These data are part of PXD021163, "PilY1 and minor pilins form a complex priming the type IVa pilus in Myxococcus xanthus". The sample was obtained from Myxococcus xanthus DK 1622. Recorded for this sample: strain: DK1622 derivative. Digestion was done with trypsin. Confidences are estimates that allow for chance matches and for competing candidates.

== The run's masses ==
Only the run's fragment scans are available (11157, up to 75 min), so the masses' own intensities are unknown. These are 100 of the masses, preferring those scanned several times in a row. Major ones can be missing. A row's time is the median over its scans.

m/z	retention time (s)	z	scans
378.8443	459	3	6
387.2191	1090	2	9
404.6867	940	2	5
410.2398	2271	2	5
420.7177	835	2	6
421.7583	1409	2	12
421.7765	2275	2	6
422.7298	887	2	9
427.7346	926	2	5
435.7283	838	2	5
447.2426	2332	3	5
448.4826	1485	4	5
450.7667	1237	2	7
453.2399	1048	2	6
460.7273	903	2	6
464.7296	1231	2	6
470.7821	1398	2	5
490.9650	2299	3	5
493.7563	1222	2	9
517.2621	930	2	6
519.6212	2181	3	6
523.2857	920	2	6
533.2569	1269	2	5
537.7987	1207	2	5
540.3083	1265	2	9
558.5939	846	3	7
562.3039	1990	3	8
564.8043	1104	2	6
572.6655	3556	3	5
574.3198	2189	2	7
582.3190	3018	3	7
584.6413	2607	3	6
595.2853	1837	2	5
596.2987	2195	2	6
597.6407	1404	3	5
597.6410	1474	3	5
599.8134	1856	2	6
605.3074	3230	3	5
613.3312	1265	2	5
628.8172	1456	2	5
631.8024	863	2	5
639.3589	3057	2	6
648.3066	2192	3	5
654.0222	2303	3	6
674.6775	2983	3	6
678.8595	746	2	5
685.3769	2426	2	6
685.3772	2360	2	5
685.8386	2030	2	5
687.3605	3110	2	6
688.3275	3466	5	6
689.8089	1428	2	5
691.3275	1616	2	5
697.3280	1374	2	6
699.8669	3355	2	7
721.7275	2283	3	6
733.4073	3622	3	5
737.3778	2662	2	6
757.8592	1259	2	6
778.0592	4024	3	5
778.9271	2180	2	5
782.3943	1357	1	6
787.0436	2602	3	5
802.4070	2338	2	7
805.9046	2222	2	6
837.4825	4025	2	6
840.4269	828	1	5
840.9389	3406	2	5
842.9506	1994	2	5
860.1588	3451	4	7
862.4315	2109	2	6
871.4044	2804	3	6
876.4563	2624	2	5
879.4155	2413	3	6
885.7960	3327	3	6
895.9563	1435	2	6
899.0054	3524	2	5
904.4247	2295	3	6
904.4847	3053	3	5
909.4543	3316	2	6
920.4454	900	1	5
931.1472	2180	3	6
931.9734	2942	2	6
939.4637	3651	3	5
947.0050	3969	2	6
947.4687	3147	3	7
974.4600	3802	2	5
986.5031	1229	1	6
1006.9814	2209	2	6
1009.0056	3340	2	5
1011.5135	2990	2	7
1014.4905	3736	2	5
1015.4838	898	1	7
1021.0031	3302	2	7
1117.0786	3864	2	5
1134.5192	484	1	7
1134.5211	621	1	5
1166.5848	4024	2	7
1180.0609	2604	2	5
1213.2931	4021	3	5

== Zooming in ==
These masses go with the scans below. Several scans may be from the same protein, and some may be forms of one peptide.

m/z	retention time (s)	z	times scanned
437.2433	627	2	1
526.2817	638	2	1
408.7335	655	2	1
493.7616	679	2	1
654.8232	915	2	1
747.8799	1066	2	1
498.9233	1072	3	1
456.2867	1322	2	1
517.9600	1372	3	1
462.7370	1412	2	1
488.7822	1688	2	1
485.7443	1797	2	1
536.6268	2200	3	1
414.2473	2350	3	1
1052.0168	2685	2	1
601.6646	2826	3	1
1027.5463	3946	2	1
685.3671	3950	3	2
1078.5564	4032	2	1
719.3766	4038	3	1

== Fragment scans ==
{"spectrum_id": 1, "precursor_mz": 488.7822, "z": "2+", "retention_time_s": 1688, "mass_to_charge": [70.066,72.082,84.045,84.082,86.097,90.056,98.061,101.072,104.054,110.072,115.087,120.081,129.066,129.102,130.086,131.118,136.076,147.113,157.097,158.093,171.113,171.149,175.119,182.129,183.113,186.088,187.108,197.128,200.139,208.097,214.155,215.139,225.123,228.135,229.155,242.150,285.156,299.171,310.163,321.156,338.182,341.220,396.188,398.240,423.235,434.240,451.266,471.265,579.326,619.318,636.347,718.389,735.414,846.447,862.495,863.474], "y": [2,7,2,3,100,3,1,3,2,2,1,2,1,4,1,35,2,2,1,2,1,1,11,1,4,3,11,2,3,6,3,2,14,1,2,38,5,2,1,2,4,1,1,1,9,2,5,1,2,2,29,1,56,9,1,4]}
Marked peaks: 175.119 [y1+], 338.182 [y2+], 451.266 [y3+], 579.326 [y4+], 636.347 [y5+], 735.414 [y6+], 863.474 [y7+], 242.150 [b2+], 341.220 [b3+], 398.240 [b4+], 158.093 [y1-NH3+], 321.156 [y2-NH3+], 434.240 [y3-NH3+], 619.318 [y5-NH3+], 310.163 [y5-NH3++], 718.389 [y6-NH3+], 846.447 [y7-NH3+], 225.123 [b2-NH3+], 214.155 [a2+], 129.102 [internal VG-CO], 157.097 [internal VG], 186.088 [internal GQ], 200.139 [internal QV-CO], 228.135 [internal QV], 285.156 [internal QVG], 299.171 [internal GQL], 72.082 [V immonium], 84.045 [Q-NH3 immonium], 86.097 [L/I immonium], 101.072 [Q immonium], 136.076 [Y immonium]
ID: LQVGQLYR, very high, 99%
Protein: Peptidase M1 membrane alanine aminopeptidase domain-containing protein (MXAN_3159, Q1D7L1)

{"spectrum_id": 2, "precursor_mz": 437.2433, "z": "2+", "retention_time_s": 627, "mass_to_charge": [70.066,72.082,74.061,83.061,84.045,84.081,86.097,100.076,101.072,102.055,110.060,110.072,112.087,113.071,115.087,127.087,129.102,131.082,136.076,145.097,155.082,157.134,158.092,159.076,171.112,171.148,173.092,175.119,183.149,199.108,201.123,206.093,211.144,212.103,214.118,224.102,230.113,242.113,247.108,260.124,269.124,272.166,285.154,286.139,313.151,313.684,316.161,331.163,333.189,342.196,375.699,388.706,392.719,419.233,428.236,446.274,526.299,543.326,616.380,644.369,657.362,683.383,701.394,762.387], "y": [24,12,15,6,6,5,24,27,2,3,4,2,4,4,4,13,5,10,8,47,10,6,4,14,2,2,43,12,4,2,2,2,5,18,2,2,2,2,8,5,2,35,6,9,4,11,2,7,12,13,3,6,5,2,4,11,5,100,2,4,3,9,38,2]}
Marked peaks: 175.119 [y1+], 333.189 [y3+], 446.274 [y4+], 543.326 [y5+], 272.166 [y5++], 644.369 [y6+], 701.394 [y7+], 173.092 [b2+], 230.113 [b3+], 331.163 [b4+], 158.092 [y1-NH3+], 316.161 [y3-NH3+], 526.299 [y5-NH3+], 313.684 [y6-H2O++], 683.383 [y7-H2O+], 342.196 [y7-H2O++], 392.719 [y8-H2O++], 155.082 [b2-H2O+], 212.103 [b3-H2O+], 313.151 [b4-H2O+], 145.097 [a2+], 428.236 [p-H2O++], 131.082 [internal TG-CO], 159.076 [internal TG], 171.112 [internal TP-CO], 183.149 [internal PL-CO], 199.108 [internal TP], 211.144 [internal PL], 242.113 [internal TGT-H2O], 260.124 [internal TGT], 70.066 [P immonium], 74.061 [T immonium], 86.097 [L/I immonium], 112.087 [R-NH3 immonium]
ID: ATGTPLTGR, very high, 99%
Protein: Peptidase M1 membrane alanine aminopeptidase domain-containing protein (MXAN_3159, Q1D7L1)

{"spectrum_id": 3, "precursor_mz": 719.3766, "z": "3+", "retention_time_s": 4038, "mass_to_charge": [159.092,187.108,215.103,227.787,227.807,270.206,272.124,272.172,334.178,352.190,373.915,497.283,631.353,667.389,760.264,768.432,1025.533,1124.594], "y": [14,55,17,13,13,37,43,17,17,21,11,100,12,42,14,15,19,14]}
Marked peaks: 272.172 [y2+], 497.283 [y4+], 667.389 [y6+], 768.432 [y7+], 1025.533 [y9+], 1124.594 [y10+], 215.103 [b2+], 272.124 [b3+], 631.353 [b6+], 187.108 [a2+], 334.178 [internal FVS], 159.092 [W immonium]
ID: DVGLFVSQWVEQTGLPQPR, very high, 99%
Protein: Peptidase M1 membrane alanine aminopeptidase domain-containing protein (MXAN_3159, Q1D7L1)

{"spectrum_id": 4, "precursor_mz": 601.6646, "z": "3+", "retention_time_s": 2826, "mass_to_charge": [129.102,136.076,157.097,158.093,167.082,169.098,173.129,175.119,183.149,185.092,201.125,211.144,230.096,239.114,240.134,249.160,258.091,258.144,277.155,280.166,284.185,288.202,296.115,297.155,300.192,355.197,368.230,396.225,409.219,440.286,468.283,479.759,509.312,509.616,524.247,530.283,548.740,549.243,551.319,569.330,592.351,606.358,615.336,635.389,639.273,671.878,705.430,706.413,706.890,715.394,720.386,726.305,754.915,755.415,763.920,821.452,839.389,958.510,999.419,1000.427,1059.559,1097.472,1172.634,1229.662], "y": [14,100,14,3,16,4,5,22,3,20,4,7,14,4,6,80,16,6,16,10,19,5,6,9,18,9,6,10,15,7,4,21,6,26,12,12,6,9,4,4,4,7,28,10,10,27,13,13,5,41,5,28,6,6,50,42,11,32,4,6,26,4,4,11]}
Marked peaks: 175.119 [y1+], 288.202 [y2+], 635.389 [y5+], 821.452 [y7+], 958.510 [y8+], 479.759 [y8++], 1059.559 [y9+], 530.283 [y9++], 1172.634 [y10+], 1229.662 [y11+], 615.336 [y11++], 671.878 [y12++], 715.394 [y13++], 763.920 [y14++], 509.616 [y14+++], 277.155 [b2+], 158.093 [y1-NH3+], 754.915 [y14-H2O++], 249.160 [a2+], 157.097 [internal PS-CO], 167.082 [internal PS-H2O], 173.129 [internal SL-CO], 185.092 [internal PS], 201.125 [internal SL], 239.114 [internal TH], 240.134 [internal SLG-H2O], 258.144 [internal SLG], 355.197 [internal PSLG], 409.219 [internal GLTH], 468.283 [internal PSLGL], 569.330 [internal PSLGLT], 136.076 [Y immonium], 755.415 [y14-H2O++ isotope]
ID: IYPSLGLTHGETFVLR, very high, 99%
Protein: Uncharacterized protein (MXAN_6751, Q1CXK5)

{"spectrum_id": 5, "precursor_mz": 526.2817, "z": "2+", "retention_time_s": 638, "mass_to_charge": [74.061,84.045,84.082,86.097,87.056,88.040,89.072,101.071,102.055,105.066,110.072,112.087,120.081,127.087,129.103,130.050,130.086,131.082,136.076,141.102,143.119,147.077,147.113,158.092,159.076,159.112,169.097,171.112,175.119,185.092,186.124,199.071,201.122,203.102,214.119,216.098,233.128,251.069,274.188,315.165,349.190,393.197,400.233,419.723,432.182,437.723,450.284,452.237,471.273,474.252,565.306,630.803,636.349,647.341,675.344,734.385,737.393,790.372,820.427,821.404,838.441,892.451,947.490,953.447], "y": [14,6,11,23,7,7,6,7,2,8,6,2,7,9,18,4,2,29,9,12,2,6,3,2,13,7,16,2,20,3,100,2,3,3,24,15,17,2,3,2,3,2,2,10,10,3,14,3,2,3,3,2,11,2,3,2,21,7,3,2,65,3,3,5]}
Marked peaks: 175.119 [y1+], 450.284 [y3+], 565.306 [y4+], 636.349 [y5+], 737.393 [y6+], 838.441 [y7+], 419.723 [y7++], 214.119 [b2+], 315.165 [b3+], 158.092 [y1-NH3+], 820.427 [y7-H2O+], 821.404 [y7-NH3+], 87.056 [a1+], 186.124 [a2+], 185.092 [internal TT-H2O], 201.122 [internal VT], 203.102 [internal TT], 74.061 [T immonium], 84.082 [K-NH3 immonium], 88.040 [D immonium], 112.087 [R-NH3 immonium], 120.081 [F immonium]
ID: NVTTADFKR, very high, 99%
Protein: Peptidase M1 membrane alanine aminopeptidase domain-containing protein (MXAN_3159, Q1D7L1)
Probable co-eluting peptide: SAGTSGQLMAK, 2+, precursor 525.77. Ions: 147.113 [y1+], 159.076 [b2+], 216.098 [b3+], 349.190 [y3+], 734.385 [y7+], 892.451 [y9+]

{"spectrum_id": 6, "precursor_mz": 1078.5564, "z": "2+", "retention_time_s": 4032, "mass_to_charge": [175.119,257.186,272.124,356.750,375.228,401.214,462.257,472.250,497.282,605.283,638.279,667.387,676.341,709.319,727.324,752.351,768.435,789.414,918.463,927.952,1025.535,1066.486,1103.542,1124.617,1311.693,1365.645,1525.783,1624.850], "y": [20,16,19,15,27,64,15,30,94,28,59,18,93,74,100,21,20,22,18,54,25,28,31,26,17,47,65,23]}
The same neutral mass as scan 3, at another charge and at about the same time. Recurring here: that scan's b3+, y4+, y6+, y7+ and y9+.
Marked peaks: 175.119 [y1+], 497.282 [y4+], 667.387 [y6+], 768.435 [y7+], 1025.535 [y9+], 1525.783 [y13+], 1624.850 [y14+], 272.124 [b3+]
ID: DVGLFVSQWVEQTGLPQPR, very high, 99%
Protein: Peptidase M1 membrane alanine aminopeptidase domain-containing protein (MXAN_3159, Q1D7L1)

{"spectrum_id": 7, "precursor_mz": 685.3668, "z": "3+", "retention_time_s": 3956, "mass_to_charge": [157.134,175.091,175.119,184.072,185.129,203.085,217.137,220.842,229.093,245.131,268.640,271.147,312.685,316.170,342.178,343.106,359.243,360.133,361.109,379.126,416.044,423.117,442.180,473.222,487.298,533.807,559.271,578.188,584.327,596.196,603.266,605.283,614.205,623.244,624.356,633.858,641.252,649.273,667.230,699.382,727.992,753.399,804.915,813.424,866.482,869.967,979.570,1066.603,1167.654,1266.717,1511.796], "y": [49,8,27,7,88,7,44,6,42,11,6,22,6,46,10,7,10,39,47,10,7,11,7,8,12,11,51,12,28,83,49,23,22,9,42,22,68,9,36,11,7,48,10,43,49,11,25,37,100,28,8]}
Marked peaks: 175.119 [y1+], 359.243 [y3+], 487.298 [y4+], 624.356 [y5+], 312.685 [y5++], 753.399 [y6+], 866.482 [y7+], 979.570 [y8+], 1066.603 [y9+], 533.807 [y9++], 1167.654 [y10+], 584.327 [y10++], 1266.717 [y11+], 633.858 [y11++], 699.382 [y12++], 1511.796 [y13+], 813.424 [y14++], 869.967 [y15++], 185.129 [b2+], 316.170 [b3+], 804.915 [y14-NH3++], 157.134 [a2+], 175.091 [internal AM-CO], 203.085 [internal AM], 217.137 [internal ML-CO], 229.093 [internal NN], 245.131 [internal ML], 342.178 [internal LNN], 360.133 [internal NNM]
ID: LAMLNNMVTSLLEHQAIR, very high, 99%
Protein: Large ribosomal subunit protein bL17 (rplQ, Q1D747)

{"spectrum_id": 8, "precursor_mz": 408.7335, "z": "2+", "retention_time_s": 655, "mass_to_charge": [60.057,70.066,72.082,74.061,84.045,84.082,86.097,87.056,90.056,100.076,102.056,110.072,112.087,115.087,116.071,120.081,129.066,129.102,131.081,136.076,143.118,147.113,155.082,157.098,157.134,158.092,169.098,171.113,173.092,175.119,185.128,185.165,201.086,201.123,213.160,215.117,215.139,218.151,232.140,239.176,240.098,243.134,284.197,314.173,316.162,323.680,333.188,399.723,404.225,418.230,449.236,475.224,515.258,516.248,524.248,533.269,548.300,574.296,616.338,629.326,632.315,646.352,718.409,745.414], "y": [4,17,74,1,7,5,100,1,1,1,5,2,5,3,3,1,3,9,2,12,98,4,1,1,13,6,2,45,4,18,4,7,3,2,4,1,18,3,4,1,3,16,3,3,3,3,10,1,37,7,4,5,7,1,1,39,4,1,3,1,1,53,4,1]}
Marked peaks: 175.119 [y1+], 232.140 [y2+], 333.188 [y3+], 404.225 [y4+], 533.269 [y5+], 646.352 [y6+], 323.680 [y6++], 745.414 [y7+], 171.113 [b2+], 284.197 [b3+], 158.092 [y1-NH3+], 215.117 [y2-NH3+], 316.162 [y3-NH3+], 515.258 [y5-H2O+], 629.326 [y6-NH3+], 143.118 [a2+], 399.723 [p-H2O++], 155.082 [internal AT-H2O], 173.092 [internal AT], 185.165 [internal VL-CO], 201.086 [internal EA], 213.160 [internal VL], 215.139 [internal LE-CO], 243.134 [internal LE], 314.173 [internal LEA], 72.082 [V immonium], 74.061 [T immonium], 84.045 [E-H2O immonium], 86.097 [L/I immonium], 102.056 [E immonium], 112.087 [R-NH3 immonium]
ID: AVLEATGR, very high, 99%
Protein: Peptidase M1 membrane alanine aminopeptidase domain-containing protein (MXAN_3159, Q1D7L1)

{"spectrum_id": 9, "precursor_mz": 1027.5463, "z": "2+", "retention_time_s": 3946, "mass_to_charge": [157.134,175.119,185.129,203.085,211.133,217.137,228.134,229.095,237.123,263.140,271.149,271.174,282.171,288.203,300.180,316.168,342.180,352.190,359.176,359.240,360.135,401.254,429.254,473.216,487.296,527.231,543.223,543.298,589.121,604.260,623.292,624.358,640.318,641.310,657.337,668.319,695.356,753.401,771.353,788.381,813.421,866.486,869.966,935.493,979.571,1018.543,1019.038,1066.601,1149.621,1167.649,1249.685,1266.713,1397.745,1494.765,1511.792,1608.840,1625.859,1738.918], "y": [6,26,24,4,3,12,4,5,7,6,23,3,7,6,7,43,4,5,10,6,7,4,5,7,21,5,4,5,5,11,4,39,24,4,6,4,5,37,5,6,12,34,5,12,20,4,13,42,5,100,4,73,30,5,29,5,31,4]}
Same neutral mass as scan 7, at another charge and at about the same time. The peaks in common include that scan's y7+, y8+, y9+, y10+, y11+, y13+, y14++ and y15++.
Marked peaks: 175.119 [y1+], 288.203 [y2+], 359.240 [y3+], 487.296 [y4+], 624.358 [y5+], 753.401 [y6+], 866.486 [y7+], 979.571 [y8+], 1066.601 [y9+], 1167.649 [y10+], 1266.713 [y11+], 1397.745 [y12+], 1511.792 [y13+], 1625.859 [y14+], 813.421 [y14++], 1738.918 [y15+], 869.966 [y15++], 935.493 [y16++], 185.129 [b2+], 316.168 [b3+], 429.254 [b4+], 543.298 [b5+], 657.337 [b6+], 788.381 [b7+], 271.174 [y2-NH3+], 1149.621 [y10-H2O+], 1249.685 [y11-NH3+], 1494.765 [y13-NH3+], 1608.840 [y14-NH3+], 640.318 [b6-NH3+], 771.353 [b7-NH3+], 157.134 [a2+], 1018.543 [p-H2O++], 1019.038 [p-NH3++], 203.085 [internal AM], 228.134 [internal LN], 229.095 [internal NN], 342.180 [internal LNN], 359.176 [internal MLN], 360.135 [internal NNM], 473.216 [internal MLNN]
ID: LAMLNNMVTSLLEHQAIR, very high, 99%
Protein: Large ribosomal subunit protein bL17 (rplQ, Q1D747)

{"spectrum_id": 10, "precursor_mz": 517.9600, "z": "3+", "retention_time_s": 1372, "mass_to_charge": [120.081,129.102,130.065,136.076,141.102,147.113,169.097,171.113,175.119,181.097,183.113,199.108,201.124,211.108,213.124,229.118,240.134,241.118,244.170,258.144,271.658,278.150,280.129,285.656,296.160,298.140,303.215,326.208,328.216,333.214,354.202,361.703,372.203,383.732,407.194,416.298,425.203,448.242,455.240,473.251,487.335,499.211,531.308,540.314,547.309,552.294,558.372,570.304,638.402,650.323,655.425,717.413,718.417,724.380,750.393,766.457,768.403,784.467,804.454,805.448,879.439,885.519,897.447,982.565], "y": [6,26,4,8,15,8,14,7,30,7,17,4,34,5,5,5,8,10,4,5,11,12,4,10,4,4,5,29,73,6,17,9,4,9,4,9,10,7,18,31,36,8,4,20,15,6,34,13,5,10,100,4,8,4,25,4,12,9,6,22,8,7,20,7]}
Marked peaks: 175.119 [y1+], 303.215 [y2+], 416.298 [y3+], 487.335 [y4+], 244.170 [y4++], 558.372 [y5+], 655.425 [y6+], 328.216 [y6++], 784.467 [y7+], 885.519 [y8+], 982.565 [y9+], 540.314 [y10++], 372.203 [b3+], 473.251 [b4+], 570.304 [b5+], 285.656 [b5++], 768.403 [b7+], 897.447 [b8+], 638.402 [y6-NH3+], 766.457 [y7-H2O+], 383.732 [y7-H2O++], 531.308 [y10-H2O++], 169.097 [b2-NH3+], 455.240 [b4-H2O+], 552.294 [b5-H2O+], 750.393 [b7-H2O+], 879.439 [b8-H2O+], 171.113 [internal TP-CO], 181.097 [internal TP-H2O], 199.108 [internal TP], 240.134 [internal PAA], 278.150 [internal TPP-H2O], 280.129 [internal EPA-H2O], 296.160 [internal TPP], 298.140 [internal EPA], 425.203 [internal PPTE]
ID: KGWTPPTEPAALKR, very high, 99%
Protein: Peptidase M1 membrane alanine aminopeptidase domain-containing protein (MXAN_3159, Q1D7L1)
Probable co-eluting peptide: EVSGIVDSVK, 2+, precursor 516.78. Ions: 147.113 [y1+], 229.118 [b2+], 333.214 [y3+], 448.242 [y4+], 547.309 [y5+], 717.413 [y7+]

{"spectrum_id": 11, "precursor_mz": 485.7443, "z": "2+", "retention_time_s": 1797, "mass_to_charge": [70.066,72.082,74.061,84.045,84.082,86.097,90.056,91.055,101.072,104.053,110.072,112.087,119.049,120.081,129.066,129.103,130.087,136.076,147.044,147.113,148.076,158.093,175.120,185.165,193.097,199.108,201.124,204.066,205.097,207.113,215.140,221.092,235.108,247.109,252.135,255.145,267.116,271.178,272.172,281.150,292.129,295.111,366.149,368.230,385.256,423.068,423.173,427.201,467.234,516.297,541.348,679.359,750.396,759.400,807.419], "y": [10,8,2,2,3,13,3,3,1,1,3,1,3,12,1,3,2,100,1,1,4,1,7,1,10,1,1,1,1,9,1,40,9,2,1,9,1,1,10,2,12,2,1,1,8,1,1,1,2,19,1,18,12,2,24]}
Marked peaks: 175.120 [y1+], 272.172 [y2+], 385.256 [y3+], 516.297 [y4+], 679.359 [y5+], 750.396 [y6+], 807.419 [y7+], 221.092 [b2+], 292.129 [b3+], 158.093 [y1-NH3+], 255.145 [y2-NH3+], 368.230 [y3-NH3+], 193.097 [a2+], 101.072 [internal GA-CO], 129.066 [internal GA], 207.113 [internal AY-CO], 235.108 [internal AY], 267.116 [internal YM-CO], 295.111 [internal YM], 366.149 [internal AYM], 423.173 [internal GAYM], 70.066 [P immonium], 86.097 [L/I immonium], 104.053 [M immonium], 112.087 [R-NH3 immonium], 136.076 [Y immonium]
ID: YGAYMLPR, very high, 99%
Protein: Peptidase M1 membrane alanine aminopeptidase domain-containing protein (MXAN_3159, Q1D7L1)

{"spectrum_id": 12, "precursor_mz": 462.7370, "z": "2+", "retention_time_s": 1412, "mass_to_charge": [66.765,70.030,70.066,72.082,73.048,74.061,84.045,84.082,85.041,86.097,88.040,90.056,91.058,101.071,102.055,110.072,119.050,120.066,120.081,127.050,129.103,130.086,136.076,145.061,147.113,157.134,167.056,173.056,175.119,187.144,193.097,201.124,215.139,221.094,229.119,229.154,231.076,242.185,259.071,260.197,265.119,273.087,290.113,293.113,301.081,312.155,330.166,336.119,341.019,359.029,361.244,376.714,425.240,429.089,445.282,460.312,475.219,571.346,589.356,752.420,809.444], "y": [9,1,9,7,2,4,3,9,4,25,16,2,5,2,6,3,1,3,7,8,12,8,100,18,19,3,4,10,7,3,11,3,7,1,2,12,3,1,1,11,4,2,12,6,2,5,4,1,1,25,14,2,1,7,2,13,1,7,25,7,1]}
Marked peaks: 147.113 [y1+], 260.197 [y2+], 361.244 [y3+], 460.312 [y4+], 589.356 [y5+], 752.420 [y6+], 376.714 [y6++], 809.444 [y7+], 173.056 [b2+], 336.119 [b3+], 129.103 [y1-H2O+], 130.086 [y1-NH3+], 242.185 [y2-H2O+], 571.346 [y5-H2O+], 88.040 [a1+], 145.061 [a2+], 187.144 [internal TL-CO], 193.097 [internal GY-CO], 201.124 [internal VT], 215.139 [internal TL], 221.094 [internal GY], 229.119 [internal EV], 265.119 [internal YE-CO], 293.113 [internal YE], 312.155 [internal EVT-H2O], 330.166 [internal EVT], 72.082 [V immonium], 74.061 [T immonium], 84.045 [E-H2O immonium], 84.082 [K-NH3 immonium], 86.097 [L/I immonium], 102.055 [E immonium], 136.076 [Y immonium]
ID: DGYEVTLK, very high, 99%
Protein: Peptidase M1 membrane alanine aminopeptidase domain-containing protein (MXAN_3159, Q1D7L1)

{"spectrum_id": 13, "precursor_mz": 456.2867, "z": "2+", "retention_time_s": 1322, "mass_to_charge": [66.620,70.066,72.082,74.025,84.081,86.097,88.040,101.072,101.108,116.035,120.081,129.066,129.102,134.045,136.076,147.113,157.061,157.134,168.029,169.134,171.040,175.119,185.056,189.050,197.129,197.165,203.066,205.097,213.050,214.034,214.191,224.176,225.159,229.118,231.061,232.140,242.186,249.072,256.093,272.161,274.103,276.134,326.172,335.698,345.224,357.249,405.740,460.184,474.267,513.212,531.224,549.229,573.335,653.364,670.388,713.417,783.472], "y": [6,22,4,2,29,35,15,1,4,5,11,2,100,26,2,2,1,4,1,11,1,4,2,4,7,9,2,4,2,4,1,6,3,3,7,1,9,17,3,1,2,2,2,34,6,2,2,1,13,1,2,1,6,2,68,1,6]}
Marked peaks: 175.119 [y1+], 232.140 [y2+], 345.224 [y3+], 474.267 [y4+], 573.335 [y5+], 670.388 [y6+], 335.698 [y6++], 783.472 [y7+], 242.186 [b2+], 653.364 [y6-NH3+], 224.176 [b2-H2O+], 225.159 [b2-NH3+], 101.108 [a1+], 214.191 [a2+], 169.134 [internal PV-CO], 197.129 [internal PV], 229.118 [internal VE], 326.172 [internal PVE], 70.066 [P immonium], 72.082 [V immonium], 84.081 [K-NH3 immonium], 86.097 [L/I immonium]
ID: KLPVELGR, very high, 99%
Protein: Peptidase M1 membrane alanine aminopeptidase domain-containing protein (MXAN_3159, Q1D7L1)

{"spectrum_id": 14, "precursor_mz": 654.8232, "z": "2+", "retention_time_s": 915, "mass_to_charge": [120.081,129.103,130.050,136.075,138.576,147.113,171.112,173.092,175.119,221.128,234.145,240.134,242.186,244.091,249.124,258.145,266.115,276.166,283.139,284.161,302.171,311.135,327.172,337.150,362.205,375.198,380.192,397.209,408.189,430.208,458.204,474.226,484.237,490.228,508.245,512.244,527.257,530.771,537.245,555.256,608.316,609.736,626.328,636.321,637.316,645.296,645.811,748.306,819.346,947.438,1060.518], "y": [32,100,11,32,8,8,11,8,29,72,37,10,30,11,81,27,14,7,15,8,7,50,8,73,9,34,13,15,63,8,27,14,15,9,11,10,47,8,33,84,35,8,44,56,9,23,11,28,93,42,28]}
Marked peaks: 175.119 [y1+], 375.198 [y3+], 490.228 [y4+], 748.306 [y6+], 819.346 [y7+], 947.438 [y8+], 474.226 [y8++], 1060.518 [y9+], 530.771 [y9++], 249.124 [b2+], 362.205 [b3+], 221.128 [a2+], 645.811 [p-H2O++], 120.081 [F immonium]
ID: TFLKAEEDAER, very high, 99%
Protein: Peptidase M1 membrane alanine aminopeptidase domain-containing protein (MXAN_3159, Q1D7L1)

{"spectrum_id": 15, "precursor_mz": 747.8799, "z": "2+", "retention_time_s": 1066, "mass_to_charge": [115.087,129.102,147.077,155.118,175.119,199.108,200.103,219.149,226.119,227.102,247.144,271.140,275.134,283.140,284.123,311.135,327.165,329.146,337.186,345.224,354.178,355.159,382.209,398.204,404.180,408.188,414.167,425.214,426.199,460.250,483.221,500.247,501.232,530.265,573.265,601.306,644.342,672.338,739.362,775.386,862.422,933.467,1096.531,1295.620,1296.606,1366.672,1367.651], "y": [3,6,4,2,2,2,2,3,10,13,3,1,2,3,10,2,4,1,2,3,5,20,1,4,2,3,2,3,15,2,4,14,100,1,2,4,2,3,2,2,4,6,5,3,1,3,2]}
Marked peaks: 175.119 [y1+], 345.224 [y3+], 460.250 [y4+], 775.386 [y7+], 862.422 [y8+], 933.467 [y9+], 1096.531 [y10+], 1295.620 [y12+], 1366.672 [y13+], 382.209 [b4-NH3+], 739.362 [p-NH3++]
ID: KAAQYASSIDDVAR, high, 90%
Protein: Peptidase M1 membrane alanine aminopeptidase domain-containing protein (MXAN_3159, Q1D7L1)

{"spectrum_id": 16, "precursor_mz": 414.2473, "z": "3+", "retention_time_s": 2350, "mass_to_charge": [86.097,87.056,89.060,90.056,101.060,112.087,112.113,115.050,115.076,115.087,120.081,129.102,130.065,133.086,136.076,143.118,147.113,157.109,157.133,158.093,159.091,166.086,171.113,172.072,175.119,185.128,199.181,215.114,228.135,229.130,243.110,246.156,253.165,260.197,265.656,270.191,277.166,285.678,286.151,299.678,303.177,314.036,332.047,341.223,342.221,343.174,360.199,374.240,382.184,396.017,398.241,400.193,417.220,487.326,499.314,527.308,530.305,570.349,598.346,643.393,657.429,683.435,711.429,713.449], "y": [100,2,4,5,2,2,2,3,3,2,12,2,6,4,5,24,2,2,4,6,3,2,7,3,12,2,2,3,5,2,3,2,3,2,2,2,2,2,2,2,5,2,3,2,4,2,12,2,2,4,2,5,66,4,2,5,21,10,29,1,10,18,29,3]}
Marked peaks: 175.119 [y1+], 246.156 [y2+], 303.177 [y3+], 360.199 [y4+], 417.220 [y5+], 530.305 [y6+], 265.656 [y6++], 643.393 [y7+], 270.191 [b2+], 527.308 [b4+], 598.346 [b5+], 299.678 [b5++], 711.429 [b6+], 157.109 [y1-H2O+], 158.093 [y1-NH3+], 229.130 [y2-NH3+], 286.151 [y3-NH3+], 343.174 [y4-NH3+], 400.193 [y5-NH3+], 253.165 [b2-NH3+], 499.314 [a4+], 570.349 [a5+], 683.435 [a6+], 87.056 [internal GG-CO], 115.050 [internal GG], 143.118 [internal LG-CO], 157.133 [internal AL-CO], 171.113 [internal LG], 172.072 [internal GGG], 185.128 [internal AL], 228.135 [internal LGG], 243.110 [internal GGGA], 86.097 [L/I immonium], 112.087 [R-NH3 immonium], 159.091 [W immonium]
ID: LRAWALLGGGAR, very high, 99%
Protein: Uncharacterized protein (MXAN_6751, Q1CXK5)

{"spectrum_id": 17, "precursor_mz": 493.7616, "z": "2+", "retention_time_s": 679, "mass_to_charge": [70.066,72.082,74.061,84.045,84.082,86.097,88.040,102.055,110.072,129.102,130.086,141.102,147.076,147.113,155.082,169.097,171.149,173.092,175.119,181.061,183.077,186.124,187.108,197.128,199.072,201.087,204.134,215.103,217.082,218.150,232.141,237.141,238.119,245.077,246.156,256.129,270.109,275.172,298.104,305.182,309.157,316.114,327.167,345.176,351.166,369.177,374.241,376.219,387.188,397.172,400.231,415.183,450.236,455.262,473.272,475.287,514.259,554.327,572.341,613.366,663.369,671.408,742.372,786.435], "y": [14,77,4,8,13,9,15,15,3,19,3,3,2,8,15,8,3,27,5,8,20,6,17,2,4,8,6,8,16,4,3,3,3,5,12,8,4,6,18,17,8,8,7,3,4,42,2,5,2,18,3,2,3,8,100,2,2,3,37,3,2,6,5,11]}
Marked peaks: 147.113 [y1+], 218.150 [y2+], 305.182 [y3+], 376.219 [y4+], 473.272 [y5+], 237.141 [y5++], 572.341 [y6+], 671.408 [y7+], 786.435 [y8+], 201.087 [b2+], 316.114 [b3+], 415.183 [b4+], 129.102 [y1-H2O+], 130.086 [y1-NH3+], 455.262 [y5-H2O+], 554.327 [y6-H2O+], 183.077 [b2-H2O+], 298.104 [b3-H2O+], 397.172 [b4-H2O+], 102.055 [a1+], 173.092 [a2+], 387.188 [a4+], 141.102 [internal PA-CO], 169.097 [internal PA], 187.108 [internal DV-CO], 197.128 [internal VP], 215.103 [internal DV], 238.119 [internal PAS-H2O], 256.129 [internal PAS], 327.167 [internal PASA], 70.066 [P immonium], 72.082 [V immonium], 84.045 [E-H2O immonium], 84.082 [K-NH3 immonium], 88.040 [D immonium]
ID: EADVVPASAK, very high, 99%
Protein: Peptidase M1 membrane alanine aminopeptidase domain-containing protein (MXAN_3159, Q1D7L1)
Probable co-eluting peptide: DEGSGKELSTTVAGK, 3+, precursor 493.58. Ions: 204.134 [y2+], 245.077 [b2+], 275.172 [y3+], 374.241 [y4+], 475.287 [y5+], 663.369 [y7+]

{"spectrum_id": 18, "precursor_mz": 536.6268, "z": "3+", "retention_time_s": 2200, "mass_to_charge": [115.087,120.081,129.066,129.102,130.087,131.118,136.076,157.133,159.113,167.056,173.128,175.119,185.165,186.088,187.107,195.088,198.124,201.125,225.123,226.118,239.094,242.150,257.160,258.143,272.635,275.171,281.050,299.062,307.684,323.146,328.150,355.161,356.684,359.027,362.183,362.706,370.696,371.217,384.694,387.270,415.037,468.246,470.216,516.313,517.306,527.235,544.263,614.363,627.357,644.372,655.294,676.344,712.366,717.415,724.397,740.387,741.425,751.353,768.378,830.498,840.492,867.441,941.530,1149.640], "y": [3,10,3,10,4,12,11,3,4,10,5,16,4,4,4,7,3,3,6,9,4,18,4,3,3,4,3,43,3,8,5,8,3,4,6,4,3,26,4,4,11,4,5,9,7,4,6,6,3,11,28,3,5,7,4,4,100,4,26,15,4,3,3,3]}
Marked peaks: 175.119 [y1+], 387.270 [y3+], 516.313 [y4+], 644.372 [y5+], 741.425 [y6+], 371.217 [y6++], 840.492 [y7+], 195.088 [b2+], 323.146 [b3+], 470.216 [b4+], 527.235 [b5+], 655.294 [b6+], 328.150 [b6++], 768.378 [b7+], 384.694 [b7++], 867.441 [b8+], 257.160 [y2-NH3+], 724.397 [y6-NH3+], 362.706 [y6-NH3++], 751.353 [b7-NH3+], 740.387 [a7+], 186.088 [internal GQ], 198.124 [internal PQ-CO], 226.118 [internal PQ], 242.150 [internal QL], 355.161 [internal PQE], 468.246 [internal PQEI], 120.081 [F immonium]
ID: GHQFGQLVPQEIVR, very high, 99%
Protein: Peptidase M1 membrane alanine aminopeptidase domain-containing protein (MXAN_3159, Q1D7L1)

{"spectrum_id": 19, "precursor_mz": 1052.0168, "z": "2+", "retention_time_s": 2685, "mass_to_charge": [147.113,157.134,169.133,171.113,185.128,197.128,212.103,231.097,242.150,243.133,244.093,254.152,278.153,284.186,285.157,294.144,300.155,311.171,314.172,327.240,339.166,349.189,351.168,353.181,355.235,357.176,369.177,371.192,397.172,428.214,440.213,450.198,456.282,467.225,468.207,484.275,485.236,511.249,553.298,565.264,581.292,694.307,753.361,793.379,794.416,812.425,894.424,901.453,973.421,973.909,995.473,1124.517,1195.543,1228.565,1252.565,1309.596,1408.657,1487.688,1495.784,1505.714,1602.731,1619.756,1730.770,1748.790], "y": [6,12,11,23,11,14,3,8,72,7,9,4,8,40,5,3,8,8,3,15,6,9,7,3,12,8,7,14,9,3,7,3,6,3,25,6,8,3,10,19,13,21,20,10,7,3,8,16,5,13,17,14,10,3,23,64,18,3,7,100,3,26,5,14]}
Marked peaks: 147.113 [y1+], 278.153 [y2+], 349.189 [y3+], 565.264 [y5+], 694.307 [y6+], 793.379 [y7+], 894.424 [y8+], 995.473 [y9+], 1124.517 [y10+], 1195.543 [y11+], 1252.565 [y12+], 1309.596 [y13+], 1408.657 [y14+], 1505.714 [y15+], 753.361 [y15++], 1619.756 [y16+], 1748.790 [y17+], 171.113 [b2+], 242.150 [b3+], 355.235 [b4+], 484.275 [b5+], 1487.688 [y15-H2O+], 1602.731 [y16-NH3+], 1730.770 [y17-H2O+], 581.292 [b6-NH3+], 327.240 [a4+], 456.282 [a5+], 157.134 [internal LA-CO], 169.133 [internal PV-CO], 185.128 [internal LA], 197.128 [internal PV], 212.103 [internal NP], 231.097 [internal ET], 243.133 [internal IE], 244.093 [internal EN], 254.152 [internal PVG], 285.157 [internal VGGA], 311.171 [internal NPV], 314.172 [internal AIE], 339.166 [internal IEN-H2O], 357.176 [internal IEN], 428.214 [internal AIEN], 440.213 [internal ENPV], 511.249 [internal PVGGAE]
ID: GLAIENPVGGAETTVESEAMK, very high, 99%
Protein: Peptidase M1 membrane alanine aminopeptidase domain-containing protein (MXAN_3159, Q1D7L1)

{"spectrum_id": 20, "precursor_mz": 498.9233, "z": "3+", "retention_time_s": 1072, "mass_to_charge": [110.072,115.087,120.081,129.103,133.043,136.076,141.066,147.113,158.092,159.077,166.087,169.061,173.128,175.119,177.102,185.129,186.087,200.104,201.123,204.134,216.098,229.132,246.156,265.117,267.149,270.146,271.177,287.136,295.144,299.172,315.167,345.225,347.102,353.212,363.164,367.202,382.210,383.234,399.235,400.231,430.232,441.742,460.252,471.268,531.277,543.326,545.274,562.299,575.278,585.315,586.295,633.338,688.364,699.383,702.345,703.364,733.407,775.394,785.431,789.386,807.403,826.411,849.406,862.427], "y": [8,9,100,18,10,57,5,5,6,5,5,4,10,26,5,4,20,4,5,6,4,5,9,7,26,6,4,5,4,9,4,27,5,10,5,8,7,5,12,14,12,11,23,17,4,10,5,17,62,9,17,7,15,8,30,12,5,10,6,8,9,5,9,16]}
Same neutral mass as scan 15, at another charge and at about the same time. The peaks in common include that scan's y1+, y3+, y4+, y7+ and y8+.
Marked peaks: 175.119 [y1+], 246.156 [y2+], 345.225 [y3+], 460.252 [y4+], 575.278 [y5+], 688.364 [y6+], 775.394 [y7+], 862.427 [y8+], 271.177 [b3+], 399.235 [b4+], 562.299 [b5+], 633.338 [b6+], 807.403 [b8+], 158.092 [y1-NH3+], 229.132 [y2-NH3+], 382.210 [b4-NH3+], 545.274 [b5-NH3+], 789.386 [b8-H2O+], 141.066 [internal AS-H2O], 159.077 [internal AS], 173.128 [internal SI-CO], 200.104 [internal AQ], 201.123 [internal SI], 363.164 [internal AQY], 136.076 [Y immonium]
ID: KAAQYASSIDDVAR, very high, 99%
Protein: Peptidase M1 membrane alanine aminopeptidase domain-containing protein (MXAN_3159, Q1D7L1)
Probable co-eluting peptide: FFGNTPEGK, 2+, precursor 498.74. Ions: 147.113 [y1+], 204.134 [y2+], 295.144 [b2+], 430.232 [y4+], 531.277 [y5+], 702.345 [y7+], 849.406 [y8+]

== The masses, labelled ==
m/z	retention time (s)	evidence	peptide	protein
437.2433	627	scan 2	ATGTPLTGR	Peptidase M1 membrane alanine aminopeptidase domain-containing protein (Q1D7L1)
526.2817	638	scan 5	NVTTADFKR	Peptidase M1 membrane alanine aminopeptidase domain-containing protein (Q1D7L1)
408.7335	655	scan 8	AVLEATGR	Peptidase M1 membrane alanine aminopeptidase domain-containing protein (Q1D7L1)
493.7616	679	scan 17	EADVVPASAK	Peptidase M1 membrane alanine aminopeptidase domain-containing protein (Q1D7L1)
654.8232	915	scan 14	TFLKAEEDAER	Peptidase M1 membrane alanine aminopeptidase domain-containing protein (Q1D7L1)
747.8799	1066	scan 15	KAAQYASSIDDVAR	Peptidase M1 membrane alanine aminopeptidase domain-containing protein (Q1D7L1)
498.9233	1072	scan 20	KAAQYASSIDDVAR	Peptidase M1 membrane alanine aminopeptidase domain-containing protein (Q1D7L1)
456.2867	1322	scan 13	KLPVELGR	Peptidase M1 membrane alanine aminopeptidase domain-containing protein (Q1D7L1)
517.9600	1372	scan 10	KGWTPPTEPAALKR	Peptidase M1 membrane alanine aminopeptidase domain-containing protein (Q1D7L1)
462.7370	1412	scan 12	DGYEVTLK	Peptidase M1 membrane alanine aminopeptidase domain-containing protein (Q1D7L1)
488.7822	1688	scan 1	LQVGQLYR	Peptidase M1 membrane alanine aminopeptidase domain-containing protein (Q1D7L1)
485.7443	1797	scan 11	YGAYMLPR	Peptidase M1 membrane alanine aminopeptidase domain-containing protein (Q1D7L1)
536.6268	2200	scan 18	GHQFGQLVPQEIVR	Peptidase M1 membrane alanine aminopeptidase domain-containing protein (Q1D7L1)
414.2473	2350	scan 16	LRAWALLGGGAR	Uncharacterized protein (Q1CXK5)
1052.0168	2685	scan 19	GLAIENPVGGAETTVESEAMK	Peptidase M1 membrane alanine aminopeptidase domain-containing protein (Q1D7L1)
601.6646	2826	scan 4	IYPSLGLTHGETFVLR	Uncharacterized protein (Q1CXK5)
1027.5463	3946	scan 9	LAMLNNMVTSLLEHQAIR	rplQ
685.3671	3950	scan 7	LAMLNNMVTSLLEHQAIR	rplQ
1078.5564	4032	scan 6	DVGLFVSQWVEQTGLPQPR	Peptidase M1 membrane alanine aminopeptidase domain-containing protein (Q1D7L1)
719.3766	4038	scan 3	DVGLFVSQWVEQTGLPQPR	Peptidase M1 membrane alanine aminopeptidase domain-containing protein (Q1D7L1)

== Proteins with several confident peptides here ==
- Scans 1, 2, 3, 5, 6, 8, 10, 11, 12, 13, 14, 15, 17, 18, 19 and 20: 14 peptides of Peptidase M1 membrane alanine aminopeptidase domain-containing protein (MXAN_3159, Q1D7L1). These scans cover residues 77-105, 229-242, 325-344, 443-456, 646-659, 736-745, 751-758, 792-827, 837-844 and 991-998 of its 1103 residues.
- Scans 4 and 16: 2 peptides of Uncharacterized protein (MXAN_6751, Q1CXK5). These scans cover residues 91-106 and 274-285 of its 470 residues.